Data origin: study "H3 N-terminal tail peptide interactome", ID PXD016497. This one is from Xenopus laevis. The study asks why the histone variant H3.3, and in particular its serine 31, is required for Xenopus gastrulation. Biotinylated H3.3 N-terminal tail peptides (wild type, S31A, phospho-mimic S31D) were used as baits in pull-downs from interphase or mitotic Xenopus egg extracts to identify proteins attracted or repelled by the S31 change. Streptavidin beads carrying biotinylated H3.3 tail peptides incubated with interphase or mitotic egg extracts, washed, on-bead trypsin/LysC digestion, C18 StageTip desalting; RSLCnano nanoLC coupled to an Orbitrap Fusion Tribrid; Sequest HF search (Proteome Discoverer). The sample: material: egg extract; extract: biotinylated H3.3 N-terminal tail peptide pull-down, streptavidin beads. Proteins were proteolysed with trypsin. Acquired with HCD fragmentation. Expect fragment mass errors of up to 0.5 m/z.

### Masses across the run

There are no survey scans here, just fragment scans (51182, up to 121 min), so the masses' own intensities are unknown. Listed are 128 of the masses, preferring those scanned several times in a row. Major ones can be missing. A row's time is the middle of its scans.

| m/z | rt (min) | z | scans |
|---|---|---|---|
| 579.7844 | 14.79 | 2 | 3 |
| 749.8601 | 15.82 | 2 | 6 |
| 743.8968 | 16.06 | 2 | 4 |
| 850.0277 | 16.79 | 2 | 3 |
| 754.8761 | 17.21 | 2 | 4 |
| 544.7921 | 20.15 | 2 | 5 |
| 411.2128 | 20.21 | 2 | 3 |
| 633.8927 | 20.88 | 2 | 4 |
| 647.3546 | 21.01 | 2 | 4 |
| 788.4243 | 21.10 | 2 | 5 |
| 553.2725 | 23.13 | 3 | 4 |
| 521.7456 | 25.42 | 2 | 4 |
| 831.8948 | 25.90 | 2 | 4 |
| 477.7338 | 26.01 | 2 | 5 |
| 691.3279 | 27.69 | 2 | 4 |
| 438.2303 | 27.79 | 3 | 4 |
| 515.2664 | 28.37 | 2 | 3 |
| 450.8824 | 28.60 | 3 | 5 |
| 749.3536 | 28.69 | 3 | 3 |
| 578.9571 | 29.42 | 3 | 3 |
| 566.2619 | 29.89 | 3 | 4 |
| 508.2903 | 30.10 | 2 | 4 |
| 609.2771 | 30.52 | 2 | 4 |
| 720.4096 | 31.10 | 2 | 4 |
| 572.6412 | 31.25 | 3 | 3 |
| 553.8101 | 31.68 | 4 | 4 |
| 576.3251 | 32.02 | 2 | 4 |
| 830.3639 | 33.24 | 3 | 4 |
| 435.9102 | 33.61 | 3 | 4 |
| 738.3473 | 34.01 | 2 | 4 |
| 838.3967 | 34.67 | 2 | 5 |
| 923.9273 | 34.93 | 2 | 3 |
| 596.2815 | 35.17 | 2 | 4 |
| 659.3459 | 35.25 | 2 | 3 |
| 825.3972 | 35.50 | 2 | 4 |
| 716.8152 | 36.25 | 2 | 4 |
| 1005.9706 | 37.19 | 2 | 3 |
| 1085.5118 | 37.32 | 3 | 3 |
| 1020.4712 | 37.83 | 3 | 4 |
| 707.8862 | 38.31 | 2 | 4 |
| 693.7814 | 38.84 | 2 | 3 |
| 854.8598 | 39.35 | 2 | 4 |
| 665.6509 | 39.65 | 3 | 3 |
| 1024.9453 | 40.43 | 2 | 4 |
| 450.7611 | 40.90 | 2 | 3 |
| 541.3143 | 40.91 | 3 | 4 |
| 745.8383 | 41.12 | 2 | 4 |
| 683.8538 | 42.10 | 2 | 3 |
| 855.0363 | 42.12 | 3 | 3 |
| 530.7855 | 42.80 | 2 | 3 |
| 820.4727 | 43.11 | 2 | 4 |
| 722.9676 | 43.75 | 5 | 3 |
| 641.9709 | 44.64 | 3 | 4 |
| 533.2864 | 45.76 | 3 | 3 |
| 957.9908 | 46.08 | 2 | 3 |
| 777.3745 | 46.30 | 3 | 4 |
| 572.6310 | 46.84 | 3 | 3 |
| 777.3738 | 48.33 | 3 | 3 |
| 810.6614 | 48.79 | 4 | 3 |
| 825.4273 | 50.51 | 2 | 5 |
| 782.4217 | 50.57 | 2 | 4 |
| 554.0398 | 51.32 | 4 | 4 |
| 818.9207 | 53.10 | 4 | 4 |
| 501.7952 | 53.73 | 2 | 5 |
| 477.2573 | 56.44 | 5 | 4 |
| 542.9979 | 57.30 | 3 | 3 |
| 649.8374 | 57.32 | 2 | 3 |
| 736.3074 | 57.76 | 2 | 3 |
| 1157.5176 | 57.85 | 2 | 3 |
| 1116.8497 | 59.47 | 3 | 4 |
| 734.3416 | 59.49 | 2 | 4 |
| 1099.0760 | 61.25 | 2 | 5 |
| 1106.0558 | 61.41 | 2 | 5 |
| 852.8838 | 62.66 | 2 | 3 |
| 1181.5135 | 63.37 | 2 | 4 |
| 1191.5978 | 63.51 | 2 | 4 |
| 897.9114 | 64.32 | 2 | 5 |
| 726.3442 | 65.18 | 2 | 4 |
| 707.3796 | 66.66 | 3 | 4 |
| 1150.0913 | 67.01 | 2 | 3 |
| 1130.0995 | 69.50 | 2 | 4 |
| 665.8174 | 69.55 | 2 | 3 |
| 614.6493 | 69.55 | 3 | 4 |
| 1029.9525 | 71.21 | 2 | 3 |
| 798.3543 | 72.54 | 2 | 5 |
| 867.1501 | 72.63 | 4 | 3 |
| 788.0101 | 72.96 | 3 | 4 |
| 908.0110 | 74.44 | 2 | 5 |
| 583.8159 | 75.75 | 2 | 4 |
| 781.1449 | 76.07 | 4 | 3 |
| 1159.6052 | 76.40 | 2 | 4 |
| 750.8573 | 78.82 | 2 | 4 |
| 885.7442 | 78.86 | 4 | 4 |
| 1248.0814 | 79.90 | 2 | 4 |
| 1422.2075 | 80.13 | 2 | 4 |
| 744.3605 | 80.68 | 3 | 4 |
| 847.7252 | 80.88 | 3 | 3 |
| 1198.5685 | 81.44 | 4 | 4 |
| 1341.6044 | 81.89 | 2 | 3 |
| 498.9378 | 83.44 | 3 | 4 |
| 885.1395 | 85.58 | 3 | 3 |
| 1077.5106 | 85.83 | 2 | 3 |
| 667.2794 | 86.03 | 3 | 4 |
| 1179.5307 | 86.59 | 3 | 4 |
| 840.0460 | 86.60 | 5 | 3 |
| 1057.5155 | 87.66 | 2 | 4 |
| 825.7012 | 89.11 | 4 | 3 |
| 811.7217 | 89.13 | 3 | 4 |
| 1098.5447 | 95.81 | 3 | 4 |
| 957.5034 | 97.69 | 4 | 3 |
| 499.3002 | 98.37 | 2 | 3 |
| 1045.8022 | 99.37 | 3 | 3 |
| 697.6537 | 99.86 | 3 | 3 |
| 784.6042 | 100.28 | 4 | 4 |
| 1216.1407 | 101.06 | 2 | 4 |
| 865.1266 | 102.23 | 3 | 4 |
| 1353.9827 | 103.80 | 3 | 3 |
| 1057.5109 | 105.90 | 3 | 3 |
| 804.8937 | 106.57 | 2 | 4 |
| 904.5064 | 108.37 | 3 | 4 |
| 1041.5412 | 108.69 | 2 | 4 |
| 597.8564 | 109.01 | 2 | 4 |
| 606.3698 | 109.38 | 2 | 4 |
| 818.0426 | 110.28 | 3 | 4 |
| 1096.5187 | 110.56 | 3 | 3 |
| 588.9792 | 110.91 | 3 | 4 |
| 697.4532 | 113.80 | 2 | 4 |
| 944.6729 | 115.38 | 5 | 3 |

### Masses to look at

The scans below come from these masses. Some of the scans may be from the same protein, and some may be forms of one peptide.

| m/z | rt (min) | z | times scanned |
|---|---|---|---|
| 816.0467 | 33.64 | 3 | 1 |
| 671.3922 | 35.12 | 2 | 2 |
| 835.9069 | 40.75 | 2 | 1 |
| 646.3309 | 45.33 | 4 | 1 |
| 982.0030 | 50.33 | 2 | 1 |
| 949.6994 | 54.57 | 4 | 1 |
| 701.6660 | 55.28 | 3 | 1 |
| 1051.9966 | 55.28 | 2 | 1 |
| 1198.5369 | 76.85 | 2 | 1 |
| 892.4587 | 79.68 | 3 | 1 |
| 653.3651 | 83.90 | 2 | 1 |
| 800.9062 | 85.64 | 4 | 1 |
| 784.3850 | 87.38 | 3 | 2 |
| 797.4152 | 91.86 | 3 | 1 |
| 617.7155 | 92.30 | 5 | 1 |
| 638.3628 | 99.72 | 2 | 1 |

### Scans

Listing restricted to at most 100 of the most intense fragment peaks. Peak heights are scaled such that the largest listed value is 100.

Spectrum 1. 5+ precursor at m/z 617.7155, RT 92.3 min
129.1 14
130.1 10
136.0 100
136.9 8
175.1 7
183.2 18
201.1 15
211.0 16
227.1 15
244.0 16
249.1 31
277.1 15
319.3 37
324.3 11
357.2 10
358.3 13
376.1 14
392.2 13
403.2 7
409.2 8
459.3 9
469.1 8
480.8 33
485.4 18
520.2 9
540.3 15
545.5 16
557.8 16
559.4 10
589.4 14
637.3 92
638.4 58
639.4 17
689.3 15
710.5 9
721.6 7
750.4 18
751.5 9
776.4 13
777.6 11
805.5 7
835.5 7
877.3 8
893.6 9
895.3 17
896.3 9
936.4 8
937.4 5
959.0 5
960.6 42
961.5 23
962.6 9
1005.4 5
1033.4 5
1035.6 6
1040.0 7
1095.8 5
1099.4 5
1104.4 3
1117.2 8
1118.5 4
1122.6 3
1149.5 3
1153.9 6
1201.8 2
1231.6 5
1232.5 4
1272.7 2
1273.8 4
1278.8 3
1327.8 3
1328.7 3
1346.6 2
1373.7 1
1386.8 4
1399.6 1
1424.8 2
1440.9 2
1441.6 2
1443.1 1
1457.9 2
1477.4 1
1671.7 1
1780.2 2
Peptide matches:
- YLDQMEDLYEDFHIAKLPLLPHEVR (prob. 99%)
From: ATPase GET3 (get3, Q6GNQ1)
Fragment ions:
mz,ion
136.0,imm. Y
175.1,y1
249.1,a2
277.1,b2
319.3,y5++
392.2,b3
403.2,y3
480.8,y8++
520.2,b4
540.3,y4
637.3,y5
750.4,y6
751.5,y6 isotope
835.5,y14++
877.3,b7-H2O
895.3,b7
896.3,b7 isotope
960.6,y8
961.5,y8 isotope
1095.8,y18++
1201.8,y10
1272.7,y11

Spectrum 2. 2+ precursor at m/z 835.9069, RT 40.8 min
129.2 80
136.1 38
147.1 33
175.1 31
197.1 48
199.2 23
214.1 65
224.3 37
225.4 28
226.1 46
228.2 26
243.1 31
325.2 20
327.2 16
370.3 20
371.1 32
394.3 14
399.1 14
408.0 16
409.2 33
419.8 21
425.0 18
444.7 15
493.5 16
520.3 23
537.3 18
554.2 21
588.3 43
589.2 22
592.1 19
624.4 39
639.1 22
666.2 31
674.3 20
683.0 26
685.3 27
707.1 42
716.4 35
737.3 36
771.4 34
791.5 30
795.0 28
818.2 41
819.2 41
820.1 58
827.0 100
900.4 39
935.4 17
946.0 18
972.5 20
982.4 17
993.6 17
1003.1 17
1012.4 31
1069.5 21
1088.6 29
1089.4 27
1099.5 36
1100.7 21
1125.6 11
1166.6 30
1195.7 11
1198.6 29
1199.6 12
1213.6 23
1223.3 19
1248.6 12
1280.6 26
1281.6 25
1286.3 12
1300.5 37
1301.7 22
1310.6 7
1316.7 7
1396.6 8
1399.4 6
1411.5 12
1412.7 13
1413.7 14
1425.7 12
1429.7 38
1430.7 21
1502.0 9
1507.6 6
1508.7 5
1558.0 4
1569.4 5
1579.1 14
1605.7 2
Peptide matches:
- QLESNSFQAEQYVK (prob. 99%)
From: Exocyst complex component 8 (exoc8, Q5U247)
Fragment ions:
mz,ion
136.1,imm. Y
147.1,y1
214.1,a2
228.2,y2-H2O
371.1,b3
409.2,y3
520.3,y4-NH3
537.3,y4
554.2,b5-H2O
666.2,y5
737.3,y6
827.0,parent-H2O++
1012.4,y8
1099.5,y9
1100.7,y9 isotope
1213.6,y10
1300.5,y11
1301.7,y11 isotope
1425.7,b12
1429.7,y12
1430.7,y12 isotope
1507.6,b13-NH3
1508.7,b13-NH3 isotope

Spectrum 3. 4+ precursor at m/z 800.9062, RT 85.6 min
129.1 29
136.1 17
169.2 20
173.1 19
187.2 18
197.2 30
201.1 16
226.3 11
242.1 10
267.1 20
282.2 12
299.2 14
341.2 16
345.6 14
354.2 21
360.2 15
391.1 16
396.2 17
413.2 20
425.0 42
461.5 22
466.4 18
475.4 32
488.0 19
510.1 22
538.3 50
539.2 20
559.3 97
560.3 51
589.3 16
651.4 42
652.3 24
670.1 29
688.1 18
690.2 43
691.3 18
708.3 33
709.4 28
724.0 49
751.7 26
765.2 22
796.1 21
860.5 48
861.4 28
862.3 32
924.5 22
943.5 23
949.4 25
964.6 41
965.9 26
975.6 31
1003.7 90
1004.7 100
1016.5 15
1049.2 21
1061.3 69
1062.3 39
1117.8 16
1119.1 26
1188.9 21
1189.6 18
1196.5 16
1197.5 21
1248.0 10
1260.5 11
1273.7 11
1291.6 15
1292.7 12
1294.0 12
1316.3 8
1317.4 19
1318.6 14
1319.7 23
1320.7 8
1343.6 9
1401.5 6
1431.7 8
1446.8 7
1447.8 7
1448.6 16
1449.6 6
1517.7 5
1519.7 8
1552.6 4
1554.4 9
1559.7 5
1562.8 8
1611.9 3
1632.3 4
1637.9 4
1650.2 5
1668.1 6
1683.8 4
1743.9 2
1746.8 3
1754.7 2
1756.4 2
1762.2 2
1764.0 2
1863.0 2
Peptide matches:
- HESAILGTGTIDPFDEAKESEIGLMPTTIK (prob. 99%)
From: Uncharacterized protein (XELAEV_18029756mg, A0A974CTV5)
Fragment ions:
mz,ion
129.1,y1-H2O
242.1,y2-H2O
267.1,b2
345.6,y6++ or b7-H2O++
354.2,b3
425.0,b4
510.1,a5
538.3,b5
539.2,b5 isotope
559.3,y5
651.4,b6
690.2,y6
691.3,y6 isotope
708.3,b7
724.0,y13++
860.5,y8
861.4,y8 isotope
949.4,b10-H2O
1003.7,y18++
1061.3,y19++
1117.8,y20++
1189.6,y11
1196.5,y22++
1446.8,y13
1447.8,y13 isotope
1517.7,y14
1683.8,b16
1754.7,b17

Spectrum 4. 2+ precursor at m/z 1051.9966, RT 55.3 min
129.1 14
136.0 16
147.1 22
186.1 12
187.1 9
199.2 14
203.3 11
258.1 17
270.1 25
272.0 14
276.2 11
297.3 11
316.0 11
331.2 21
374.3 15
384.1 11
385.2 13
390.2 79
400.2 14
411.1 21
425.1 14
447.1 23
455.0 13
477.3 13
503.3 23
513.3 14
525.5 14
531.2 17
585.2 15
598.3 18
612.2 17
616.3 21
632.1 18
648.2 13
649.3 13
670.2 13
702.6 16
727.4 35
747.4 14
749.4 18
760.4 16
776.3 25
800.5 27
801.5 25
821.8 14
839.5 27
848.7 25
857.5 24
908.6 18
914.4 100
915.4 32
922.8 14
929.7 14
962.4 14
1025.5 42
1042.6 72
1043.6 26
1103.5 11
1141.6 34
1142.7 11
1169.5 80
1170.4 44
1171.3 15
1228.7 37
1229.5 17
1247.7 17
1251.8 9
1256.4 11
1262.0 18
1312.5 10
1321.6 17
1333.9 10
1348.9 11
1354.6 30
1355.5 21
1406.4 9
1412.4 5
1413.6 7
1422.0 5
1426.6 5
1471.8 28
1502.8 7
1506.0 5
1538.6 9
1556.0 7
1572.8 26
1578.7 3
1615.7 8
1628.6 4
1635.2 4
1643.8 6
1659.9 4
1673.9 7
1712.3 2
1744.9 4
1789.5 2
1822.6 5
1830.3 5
Peptide matches:
- (+42.01)-ASSDQTDQSVQGGPSLINEK (prob. 99%)
From: Peroxisomal membrane protein PEX14 (pex14.L, A0A8J0T8A1)
Fragment ions:
mz,ion
129.1,y1-H2O
147.1,y1
258.1,y2-H2O
270.1,b3-H2O
276.2,y2
385.2,b4-H2O
390.2,y3
503.3,y4
513.3,b5-H2O
531.2,b5
616.3,y5
632.1,b6
727.4,y14-H2O++
747.4,b7
800.5,y7
839.5,y8-H2O
857.5,y8
908.6,y17++
914.4,y9
915.4,y9 isotope
962.4,b9
1025.5,y10-NH3
1042.6,y10
1043.6,y10 isotope
1141.6,y11
1142.7,y11 isotope
1228.7,y12
1471.8,y14
1572.8,y15

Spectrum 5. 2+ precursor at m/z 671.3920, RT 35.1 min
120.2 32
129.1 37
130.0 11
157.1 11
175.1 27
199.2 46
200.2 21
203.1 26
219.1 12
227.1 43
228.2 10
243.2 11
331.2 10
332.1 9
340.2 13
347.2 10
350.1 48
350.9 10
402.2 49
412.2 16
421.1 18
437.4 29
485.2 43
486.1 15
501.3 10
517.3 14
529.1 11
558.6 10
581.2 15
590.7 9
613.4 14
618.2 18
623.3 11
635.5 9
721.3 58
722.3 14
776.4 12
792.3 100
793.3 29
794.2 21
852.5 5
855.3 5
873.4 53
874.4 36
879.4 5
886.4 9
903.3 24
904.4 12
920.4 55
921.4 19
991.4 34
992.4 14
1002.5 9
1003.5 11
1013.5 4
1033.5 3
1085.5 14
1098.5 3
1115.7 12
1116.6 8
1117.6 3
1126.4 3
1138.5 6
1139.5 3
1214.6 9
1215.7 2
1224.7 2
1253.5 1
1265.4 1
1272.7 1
Peptide matches:
- LLLEPYKPPSGK (prob. 99%)
From: ATPase GET3 (get3, Q6GNQ1)
Fragment ions:
mz,ion
129.1,y1-H2O
199.2,a2
227.1,b2
340.2,b3
437.4,y8++
485.2,y5
486.1,y5 isotope
558.6,y10++
613.4,y6
776.4,y7
855.3,y8-H2O
873.4,y8
874.4,y8 isotope
1002.5,y9
1033.5,b9-H2O
1098.5,y10-NH3
1115.7,y10
1116.6,y10 isotope
1138.5,b10
1139.5,b10 isotope

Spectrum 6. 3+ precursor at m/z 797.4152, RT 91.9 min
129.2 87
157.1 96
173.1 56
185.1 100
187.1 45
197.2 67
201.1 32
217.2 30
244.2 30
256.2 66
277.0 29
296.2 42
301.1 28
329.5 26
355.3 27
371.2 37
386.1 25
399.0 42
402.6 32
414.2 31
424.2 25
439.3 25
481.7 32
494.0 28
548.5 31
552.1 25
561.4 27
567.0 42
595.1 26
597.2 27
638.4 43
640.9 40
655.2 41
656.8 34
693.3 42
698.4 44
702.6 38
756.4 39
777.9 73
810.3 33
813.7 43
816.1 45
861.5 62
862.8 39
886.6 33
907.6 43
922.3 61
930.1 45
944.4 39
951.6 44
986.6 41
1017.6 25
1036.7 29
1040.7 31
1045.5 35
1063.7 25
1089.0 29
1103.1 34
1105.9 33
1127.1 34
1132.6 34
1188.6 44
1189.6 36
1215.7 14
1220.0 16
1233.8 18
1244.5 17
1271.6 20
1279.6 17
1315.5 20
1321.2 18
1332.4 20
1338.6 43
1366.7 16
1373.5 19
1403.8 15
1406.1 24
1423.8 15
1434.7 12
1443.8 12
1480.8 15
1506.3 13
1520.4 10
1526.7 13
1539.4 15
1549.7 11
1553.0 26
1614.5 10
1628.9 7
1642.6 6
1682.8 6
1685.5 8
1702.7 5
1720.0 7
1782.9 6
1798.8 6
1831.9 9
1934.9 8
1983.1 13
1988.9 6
Peptide matches: no reliable match

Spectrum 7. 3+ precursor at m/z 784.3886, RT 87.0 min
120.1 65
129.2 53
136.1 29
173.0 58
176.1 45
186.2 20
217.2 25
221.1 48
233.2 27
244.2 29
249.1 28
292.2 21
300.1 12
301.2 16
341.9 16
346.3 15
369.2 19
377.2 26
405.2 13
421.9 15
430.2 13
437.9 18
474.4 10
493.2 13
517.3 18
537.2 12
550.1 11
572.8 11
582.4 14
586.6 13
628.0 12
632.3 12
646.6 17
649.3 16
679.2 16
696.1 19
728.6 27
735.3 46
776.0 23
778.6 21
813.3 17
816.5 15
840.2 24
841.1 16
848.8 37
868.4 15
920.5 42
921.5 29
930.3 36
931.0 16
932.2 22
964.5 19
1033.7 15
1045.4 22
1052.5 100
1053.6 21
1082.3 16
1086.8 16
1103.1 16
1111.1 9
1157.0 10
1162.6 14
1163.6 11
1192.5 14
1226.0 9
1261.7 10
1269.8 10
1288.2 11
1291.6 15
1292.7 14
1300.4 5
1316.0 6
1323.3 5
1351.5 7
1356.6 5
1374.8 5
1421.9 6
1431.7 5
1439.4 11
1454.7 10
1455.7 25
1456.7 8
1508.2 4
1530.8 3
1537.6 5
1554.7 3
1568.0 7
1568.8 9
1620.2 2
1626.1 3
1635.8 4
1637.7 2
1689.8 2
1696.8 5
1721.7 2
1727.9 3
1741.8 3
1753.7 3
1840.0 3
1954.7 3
Peptide matches:
- FTDEYQLYEELGKGAFSVVR (prob. 70%)
- FTDEYQLYEEIGKGAFSVVR (prob. 30%)
From: calcium/calmodulin-dependent protein kinase (camk2g.L, A0A974CER1)
Fragment ions (first sequence):
mz,ion
120.1,imm. F
136.1,imm. Y
221.1,a2
249.1,b2
493.2,b4
517.3,y10++
646.6,y12++
735.3,y7
778.6,parent-H2O+++
848.8,y15++
920.5,y9
921.5,y9 isotope
930.3,y16++
1033.7,y10
1052.5,y18++
1162.6,y11
1163.6,y11 isotope
1291.6,y12
1292.7,y12 isotope
1300.4,b10-H2O
1431.7,b11
1454.7,y13
1568.0,y14
1727.9,b15-NH3

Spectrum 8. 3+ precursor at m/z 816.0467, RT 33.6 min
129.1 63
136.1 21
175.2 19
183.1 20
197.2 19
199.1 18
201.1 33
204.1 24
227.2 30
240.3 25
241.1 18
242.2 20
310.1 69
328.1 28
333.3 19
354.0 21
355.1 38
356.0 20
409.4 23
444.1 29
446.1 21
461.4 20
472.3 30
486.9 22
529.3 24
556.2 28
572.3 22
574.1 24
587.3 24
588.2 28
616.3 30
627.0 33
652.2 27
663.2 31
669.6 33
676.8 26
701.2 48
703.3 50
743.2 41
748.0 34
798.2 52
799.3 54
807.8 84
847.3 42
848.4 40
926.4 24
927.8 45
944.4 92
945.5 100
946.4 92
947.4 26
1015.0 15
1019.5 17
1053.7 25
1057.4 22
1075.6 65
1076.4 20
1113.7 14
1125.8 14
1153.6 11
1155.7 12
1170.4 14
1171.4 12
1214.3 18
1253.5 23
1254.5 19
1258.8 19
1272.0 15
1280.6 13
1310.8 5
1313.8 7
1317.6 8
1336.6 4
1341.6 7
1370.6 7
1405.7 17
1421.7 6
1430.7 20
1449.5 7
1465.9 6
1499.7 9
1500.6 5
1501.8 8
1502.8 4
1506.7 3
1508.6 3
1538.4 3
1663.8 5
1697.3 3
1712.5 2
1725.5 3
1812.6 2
Peptide matches:
- KGENETGDLPETVEVEQEQEGK selected as M+1 (prob. 90%)
From: G patch domain-containing protein 8 (gpatch8.S, A0A1L8EL31)
Fragment ions:
mz,ion
129.1,y1-H2O
204.1,y2
333.3,y3
444.1,y4-NH3
461.4,y4
572.3,y5-H2O
676.8,b13-H2O++
807.8,y14++
847.3,y7
926.4,b9-H2O
944.4,b9 or y17++
1075.6,y9
1076.4,y9 isotope
1170.4,b11
1171.4,b11 isotope
1253.5,b12-H2O
1254.5,b12-H2O isotope
1370.6,b13
1499.7,b14
1500.6,b14 isotope
1501.8,y13
1502.8,y13 isotope

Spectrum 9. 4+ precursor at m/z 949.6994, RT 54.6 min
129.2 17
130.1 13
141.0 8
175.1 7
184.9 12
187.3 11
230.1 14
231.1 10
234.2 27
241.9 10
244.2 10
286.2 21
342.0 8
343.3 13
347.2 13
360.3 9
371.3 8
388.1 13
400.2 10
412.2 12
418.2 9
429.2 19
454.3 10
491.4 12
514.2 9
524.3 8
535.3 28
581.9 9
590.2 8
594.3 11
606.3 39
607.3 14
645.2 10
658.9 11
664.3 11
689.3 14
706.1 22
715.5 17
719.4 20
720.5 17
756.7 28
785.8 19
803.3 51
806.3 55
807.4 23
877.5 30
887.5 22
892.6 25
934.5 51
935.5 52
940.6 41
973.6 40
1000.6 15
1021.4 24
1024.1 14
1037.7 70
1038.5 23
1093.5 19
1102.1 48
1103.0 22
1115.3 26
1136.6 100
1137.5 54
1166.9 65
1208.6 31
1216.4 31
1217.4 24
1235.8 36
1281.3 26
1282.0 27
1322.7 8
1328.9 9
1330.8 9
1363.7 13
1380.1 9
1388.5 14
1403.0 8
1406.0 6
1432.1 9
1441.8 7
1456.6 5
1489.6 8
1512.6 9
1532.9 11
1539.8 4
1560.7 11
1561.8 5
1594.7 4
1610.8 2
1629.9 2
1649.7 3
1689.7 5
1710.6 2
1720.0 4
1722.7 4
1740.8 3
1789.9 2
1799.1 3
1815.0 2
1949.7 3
Peptide matches:
- VGEVESSKAIDDKAAADEEEEETQVDSGASLASTLSK (prob. 99%)
From: G patch domain-containing protein 8 (gpatch8.S, A0A1L8EL31)
Fragment ions:
mz,ion
129.2,a2 or y1-H2O
234.2,y2
286.2,b3
347.2,y3
360.3,y7++
514.2,b5
535.3,y5
606.3,y6
607.3,y6 isotope
715.5,b14++
719.4,y7
806.3,y8
807.4,y8 isotope
877.5,y9
887.5,b9
934.5,y10
1000.6,b10
1021.4,y11
1037.7,b20++
1102.1,b21++
1136.6,y12
1137.5,y12 isotope
1166.9,b22++
1235.8,y13
1281.3,b24++
1330.8,b25++
1363.7,y14
1388.5,b26++
1432.1,b27++
1722.7,y17

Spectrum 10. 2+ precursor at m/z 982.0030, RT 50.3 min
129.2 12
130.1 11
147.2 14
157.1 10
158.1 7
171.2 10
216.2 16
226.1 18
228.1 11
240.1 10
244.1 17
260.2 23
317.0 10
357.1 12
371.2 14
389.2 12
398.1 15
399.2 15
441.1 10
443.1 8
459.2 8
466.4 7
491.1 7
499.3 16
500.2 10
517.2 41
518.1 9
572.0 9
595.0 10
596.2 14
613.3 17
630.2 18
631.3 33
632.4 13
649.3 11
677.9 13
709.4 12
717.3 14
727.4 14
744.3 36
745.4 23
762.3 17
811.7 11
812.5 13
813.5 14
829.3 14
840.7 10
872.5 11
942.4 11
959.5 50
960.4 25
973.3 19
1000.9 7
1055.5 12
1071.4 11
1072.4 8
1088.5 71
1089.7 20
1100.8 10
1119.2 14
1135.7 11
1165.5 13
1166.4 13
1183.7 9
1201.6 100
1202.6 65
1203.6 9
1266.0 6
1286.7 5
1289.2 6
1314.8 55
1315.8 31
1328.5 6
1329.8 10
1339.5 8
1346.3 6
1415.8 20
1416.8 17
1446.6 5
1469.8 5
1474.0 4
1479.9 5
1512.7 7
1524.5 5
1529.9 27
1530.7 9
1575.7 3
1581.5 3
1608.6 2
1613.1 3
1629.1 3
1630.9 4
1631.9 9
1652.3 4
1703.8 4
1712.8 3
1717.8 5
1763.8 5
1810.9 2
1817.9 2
Peptide matches:
- ASSSTNTILESQNIQELK (prob. 99%)
From: Peroxisomal membrane protein PEX14 (pex14.L, A0A8J0T8A1)
Fragment ions:
mz,ion
129.2,y1-H2O
147.2,y1
228.1,b3-H2O
260.2,y2
371.2,y3-H2O
389.2,y3
499.3,y4-H2O
517.2,y4
518.1,y4 isotope
613.3,y5-NH3
630.2,y5
631.3,b7-H2O
632.4,b7-H2O isotope
649.3,b7
727.4,y6-NH3
744.3,y6
762.3,b8
872.5,y7
942.4,y8-NH3
959.5,y8
960.4,y8 isotope
1088.5,y9
1089.7,y9 isotope
1183.7,y10-H2O
1201.6,y10
1202.6,y10 isotope
1314.8,y11
1315.8,y11 isotope
1415.8,y12
1416.8,y12 isotope
1446.6,b14
1512.7,y13-NH3
1529.9,y13
1530.7,y13 isotope
1630.9,y14
1703.8,b16
1717.8,y15

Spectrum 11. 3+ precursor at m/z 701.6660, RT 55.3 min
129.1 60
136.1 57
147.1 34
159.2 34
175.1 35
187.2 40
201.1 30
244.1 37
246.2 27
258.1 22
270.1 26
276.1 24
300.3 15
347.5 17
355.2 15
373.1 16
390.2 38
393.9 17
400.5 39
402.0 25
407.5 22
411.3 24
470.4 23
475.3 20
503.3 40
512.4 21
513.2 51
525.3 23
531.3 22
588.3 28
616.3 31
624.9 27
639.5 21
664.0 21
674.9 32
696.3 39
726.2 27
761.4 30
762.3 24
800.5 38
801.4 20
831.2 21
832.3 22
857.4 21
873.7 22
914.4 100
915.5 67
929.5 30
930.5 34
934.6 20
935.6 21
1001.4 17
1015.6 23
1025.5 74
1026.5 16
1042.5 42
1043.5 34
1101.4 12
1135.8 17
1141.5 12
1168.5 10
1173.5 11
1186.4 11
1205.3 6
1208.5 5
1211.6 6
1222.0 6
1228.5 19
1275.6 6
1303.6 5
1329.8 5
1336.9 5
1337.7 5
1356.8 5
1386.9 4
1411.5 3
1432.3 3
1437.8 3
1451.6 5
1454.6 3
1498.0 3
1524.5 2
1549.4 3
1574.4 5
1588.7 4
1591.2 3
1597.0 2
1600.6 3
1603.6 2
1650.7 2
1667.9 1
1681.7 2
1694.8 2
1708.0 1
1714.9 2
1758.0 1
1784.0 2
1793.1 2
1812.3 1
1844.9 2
Same neutral mass as scan 4, in a different charge state and at about the same time. Recurring here: scan 4's y2, y3, y4, y5, y7, y8, y10 and y11.
Peptide matches:
- (+42.01)-ASSDQTDQSVQGGPSLINEK (prob. 99%)
From: Peroxisomal membrane protein PEX14 (pex14.L, A0A8J0T8A1)
Fragment ions:
mz,ion
129.1,y1-H2O
147.1,y1
201.1,b2
258.1,y2-H2O
270.1,b3-H2O
276.1,y2
373.1,y3-NH3
390.2,y3
503.3,y4
513.2,b5-H2O
531.3,b5 or b10++
616.3,y5
800.5,y7
801.4,y7 isotope
857.4,y8
914.4,y9 or b18++
1042.5,y10
1043.5,y10 isotope
1141.5,y11
1211.6,y12-NH3
1228.5,b12-H2O or y12
1303.6,b13
1356.8,y13
1454.6,y14-NH3
1600.6,b16

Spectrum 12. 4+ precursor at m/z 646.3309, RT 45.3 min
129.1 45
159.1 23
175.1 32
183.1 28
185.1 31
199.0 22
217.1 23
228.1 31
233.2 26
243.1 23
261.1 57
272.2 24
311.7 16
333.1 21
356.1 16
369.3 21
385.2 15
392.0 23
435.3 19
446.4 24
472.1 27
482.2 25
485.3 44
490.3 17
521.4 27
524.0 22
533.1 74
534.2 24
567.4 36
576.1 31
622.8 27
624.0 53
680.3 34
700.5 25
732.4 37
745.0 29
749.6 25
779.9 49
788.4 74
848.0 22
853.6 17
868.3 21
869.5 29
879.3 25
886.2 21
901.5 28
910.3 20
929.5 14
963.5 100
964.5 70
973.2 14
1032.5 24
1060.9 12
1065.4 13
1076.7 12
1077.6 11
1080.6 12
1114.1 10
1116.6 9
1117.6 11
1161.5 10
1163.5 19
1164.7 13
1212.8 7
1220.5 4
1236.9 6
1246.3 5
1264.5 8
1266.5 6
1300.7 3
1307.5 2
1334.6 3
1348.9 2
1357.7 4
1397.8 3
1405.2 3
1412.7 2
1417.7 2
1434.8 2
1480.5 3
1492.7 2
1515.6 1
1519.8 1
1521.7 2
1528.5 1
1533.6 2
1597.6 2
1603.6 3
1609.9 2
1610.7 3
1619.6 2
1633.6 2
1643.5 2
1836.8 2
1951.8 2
Peptide matches:
- LNQPGSHISSSSSHSLPSVFSIGTR (prob. 99%)
From: Matrin-3 (matr3.S, A0A8J0PWA4)
Fragment ions:
mz,ion
175.1,y1
228.1,b2
333.1,y3
356.1,b3
435.3,b4-H2O
446.4,y4
482.2,a5 or y9++
521.4,y15+++
533.1,y5
534.2,y5 isotope
680.3,y6
868.3,y17++
963.5,y9
964.5,y9 isotope
1065.4,y21++
1076.7,y10
1080.6,a11
1114.1,y22++
1116.6,b22-H2O++
1163.5,y11
1264.5,b13-H2O
1300.7,y12

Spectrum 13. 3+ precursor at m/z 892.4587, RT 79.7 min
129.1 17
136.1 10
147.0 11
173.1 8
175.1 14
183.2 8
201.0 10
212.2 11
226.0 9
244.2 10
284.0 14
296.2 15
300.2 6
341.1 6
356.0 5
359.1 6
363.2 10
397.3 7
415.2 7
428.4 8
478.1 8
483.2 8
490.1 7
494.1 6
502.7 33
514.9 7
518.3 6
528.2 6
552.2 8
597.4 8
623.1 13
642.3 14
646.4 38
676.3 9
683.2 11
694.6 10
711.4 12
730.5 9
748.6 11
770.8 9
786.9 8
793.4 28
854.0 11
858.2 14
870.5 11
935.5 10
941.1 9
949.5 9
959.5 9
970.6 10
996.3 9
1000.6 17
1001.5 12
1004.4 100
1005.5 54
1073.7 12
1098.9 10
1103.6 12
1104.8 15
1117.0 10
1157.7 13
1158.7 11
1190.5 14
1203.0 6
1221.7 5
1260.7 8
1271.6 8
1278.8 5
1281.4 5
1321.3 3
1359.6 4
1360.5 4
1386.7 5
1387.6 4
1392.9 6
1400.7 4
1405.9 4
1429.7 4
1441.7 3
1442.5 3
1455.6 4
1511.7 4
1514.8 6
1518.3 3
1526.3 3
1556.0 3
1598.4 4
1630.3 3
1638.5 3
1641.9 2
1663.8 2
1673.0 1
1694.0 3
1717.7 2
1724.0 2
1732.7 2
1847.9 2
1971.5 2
Peptide matches:
- VTITNFPADKAIDVSVPNFPADESK (prob. 99%)
From: a variant or close relative of Glutamine--tRNA ligase (XELAEV_18025932mg, A0A974HMJ7)
Fragment ions:
mz,ion
129.1,y1-H2O
147.0,y1
173.1,a2
183.2,b2-H2O
296.2,b3-H2O
363.2,y3
415.2,b4
502.7,y9++
646.4,y6
676.3,b6
786.9,b15++
793.4,y7
959.5,b9
1000.6,y19++
1004.4,y9
1005.5,y9 isotope
1103.6,y10
1190.5,y11
1221.7,b23++

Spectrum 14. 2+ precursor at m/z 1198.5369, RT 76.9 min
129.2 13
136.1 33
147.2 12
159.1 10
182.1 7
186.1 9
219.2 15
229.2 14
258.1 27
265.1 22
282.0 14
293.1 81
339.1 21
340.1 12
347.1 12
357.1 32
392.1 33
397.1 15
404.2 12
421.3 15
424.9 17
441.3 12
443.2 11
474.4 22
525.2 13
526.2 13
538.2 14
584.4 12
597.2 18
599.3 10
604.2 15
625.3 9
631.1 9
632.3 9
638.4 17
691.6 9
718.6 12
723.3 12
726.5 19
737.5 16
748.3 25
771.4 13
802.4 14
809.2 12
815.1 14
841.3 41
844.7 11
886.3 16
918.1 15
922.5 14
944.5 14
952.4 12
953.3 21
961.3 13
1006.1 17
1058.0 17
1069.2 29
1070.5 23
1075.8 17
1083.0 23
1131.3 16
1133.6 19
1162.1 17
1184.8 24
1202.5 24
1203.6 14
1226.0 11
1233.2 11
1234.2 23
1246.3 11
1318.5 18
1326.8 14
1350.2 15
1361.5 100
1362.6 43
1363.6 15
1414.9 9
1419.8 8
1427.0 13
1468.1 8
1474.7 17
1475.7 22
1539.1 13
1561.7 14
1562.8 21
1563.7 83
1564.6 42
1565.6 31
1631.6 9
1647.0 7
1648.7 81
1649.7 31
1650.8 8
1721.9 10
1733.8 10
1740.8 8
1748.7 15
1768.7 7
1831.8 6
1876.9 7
Peptide matches:
- YEVEQVSSIYEEVDEAEYSK (prob. 99%)
From: DNA polymerase alpha catalytic subunit (pola1, Q9DE46)
Fragment ions:
mz,ion
129.2,y1-H2O
265.1,a2
293.1,b2
392.1,b3
397.1,y3
526.2,y4
597.2,y5
632.3,b5-NH3
748.3,b6
841.3,y7
1361.5,y11
1362.6,y11 isotope
1474.7,y12
1561.7,y13
1648.7,y14
1649.7,y14 isotope

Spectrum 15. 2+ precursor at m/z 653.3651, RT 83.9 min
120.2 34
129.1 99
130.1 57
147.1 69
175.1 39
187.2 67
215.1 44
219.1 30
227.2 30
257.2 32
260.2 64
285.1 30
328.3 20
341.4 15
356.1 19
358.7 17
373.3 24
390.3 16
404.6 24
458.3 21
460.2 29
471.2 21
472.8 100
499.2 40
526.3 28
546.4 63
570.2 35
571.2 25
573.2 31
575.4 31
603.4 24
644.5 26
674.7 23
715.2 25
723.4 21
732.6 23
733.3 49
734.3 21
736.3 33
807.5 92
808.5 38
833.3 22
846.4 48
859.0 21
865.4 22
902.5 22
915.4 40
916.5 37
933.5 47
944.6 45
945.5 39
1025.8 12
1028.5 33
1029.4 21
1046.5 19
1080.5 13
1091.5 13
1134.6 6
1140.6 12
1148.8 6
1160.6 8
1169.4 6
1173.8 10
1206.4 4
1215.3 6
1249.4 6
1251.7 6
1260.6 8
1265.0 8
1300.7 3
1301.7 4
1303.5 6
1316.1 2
Peptide matches: unidentified

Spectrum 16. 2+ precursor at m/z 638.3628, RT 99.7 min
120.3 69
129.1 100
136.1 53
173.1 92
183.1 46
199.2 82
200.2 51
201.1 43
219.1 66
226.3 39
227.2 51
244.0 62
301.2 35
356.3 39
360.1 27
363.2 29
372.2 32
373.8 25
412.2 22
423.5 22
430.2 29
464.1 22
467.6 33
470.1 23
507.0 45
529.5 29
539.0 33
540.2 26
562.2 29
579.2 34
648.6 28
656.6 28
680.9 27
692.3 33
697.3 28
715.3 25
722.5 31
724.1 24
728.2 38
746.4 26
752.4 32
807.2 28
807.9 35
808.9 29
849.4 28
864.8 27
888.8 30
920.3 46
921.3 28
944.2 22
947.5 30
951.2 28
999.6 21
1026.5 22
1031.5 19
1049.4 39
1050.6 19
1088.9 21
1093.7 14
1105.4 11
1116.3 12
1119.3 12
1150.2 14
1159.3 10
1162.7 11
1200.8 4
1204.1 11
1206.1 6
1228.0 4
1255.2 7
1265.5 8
Peptide matches:
- LLEIDIDGIFK (prob. 99%)
From: DNA polymerase alpha catalytic subunit (pola1, Q9DE46)
Fragment ions:
mz,ion
120.3,imm. F
129.1,y1-H2O
199.2,a2
227.2,b2
356.3,b3
464.1,y4
562.2,y5-NH3
579.2,y5
692.3,y6
697.3,b6
807.2,y7
920.3,y8
921.3,y8 isotope
1031.5,y9-H2O
1049.4,y9
1050.6,y9 isotope
1162.7,y10

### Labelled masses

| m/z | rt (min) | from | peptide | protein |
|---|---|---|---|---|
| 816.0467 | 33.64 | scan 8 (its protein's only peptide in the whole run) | KGENETGDLPETVEVEQEQEGK selected as M+1 | gpatch8.S (rests on one peptide) |
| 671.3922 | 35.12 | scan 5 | LLLEPYKPPSGK | get3 |
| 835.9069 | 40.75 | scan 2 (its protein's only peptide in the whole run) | QLESNSFQAEQYVK | exoc8 (rests on one peptide) |
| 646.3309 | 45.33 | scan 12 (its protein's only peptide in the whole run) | LNQPGSHISSSSSHSLPSVFSIGTR | matr3.S (rests on one peptide) |
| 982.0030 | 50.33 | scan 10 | ASSSTNTILESQNIQELK | pex14.L |
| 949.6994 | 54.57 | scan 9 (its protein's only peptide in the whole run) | VGEVESSKAIDDKAAADEEEEETQVDSGASLASTLSK | gpatch8.S (rests on one peptide) |
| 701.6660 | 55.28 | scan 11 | (+42.01)-ASSDQTDQSVQGGPSLINEK | pex14.L |
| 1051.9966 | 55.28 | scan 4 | (+42.01)-ASSDQTDQSVQGGPSLINEK | pex14.L |
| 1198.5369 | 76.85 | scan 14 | YEVEQVSSIYEEVDEAEYSK | pola1 |
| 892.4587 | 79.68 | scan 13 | VTITNFPADKAIDVSVPNFPADESK | a variant or close relative of Glutamine--tRNA ligase (A0A974HMJ7) |
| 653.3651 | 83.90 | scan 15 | unknown | - |
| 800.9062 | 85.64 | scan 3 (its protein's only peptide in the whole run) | HESAILGTGTIDPFDEAKESEIGLMPTTIK | Uncharacterized protein (A0A974CTV5) (rests on one peptide) |
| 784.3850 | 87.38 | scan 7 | FTDEYQLYEELGKGAFSVVR (I or L uncertain) | camk2g.L |
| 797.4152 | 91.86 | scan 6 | unknown | - |
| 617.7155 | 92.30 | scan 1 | YLDQMEDLYEDFHIAKLPLLPHEVR | get3 |
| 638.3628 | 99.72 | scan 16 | LLEIDIDGIFK | pola1 |

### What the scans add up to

- Scans 1 and 5: 2 peptides of ATPase GET3 (get3, Q6GNQ1). These scans cover residues 296-320 and 331-342 of its 342 residues.
- Scans 4, 10 and 11: 2 peptides of Peroxisomal membrane protein PEX14 (pex14.L, A0A8J0T8A1). These scans cover residues 2-21 and 196-213 of its 363 residues.
- Scans 8 and 9: 2 peptides of G patch domain-containing protein 8 (gpatch8.S, A0A1L8EL31). These scans cover residues 335-371 and 1086-1107 of its 1413 residues.
- Scans 14 and 16: 2 peptides of DNA polymerase alpha catalytic subunit (pola1, Q9DE46). These scans cover residues 40-59 and 1031-1041 of its 1458 residues.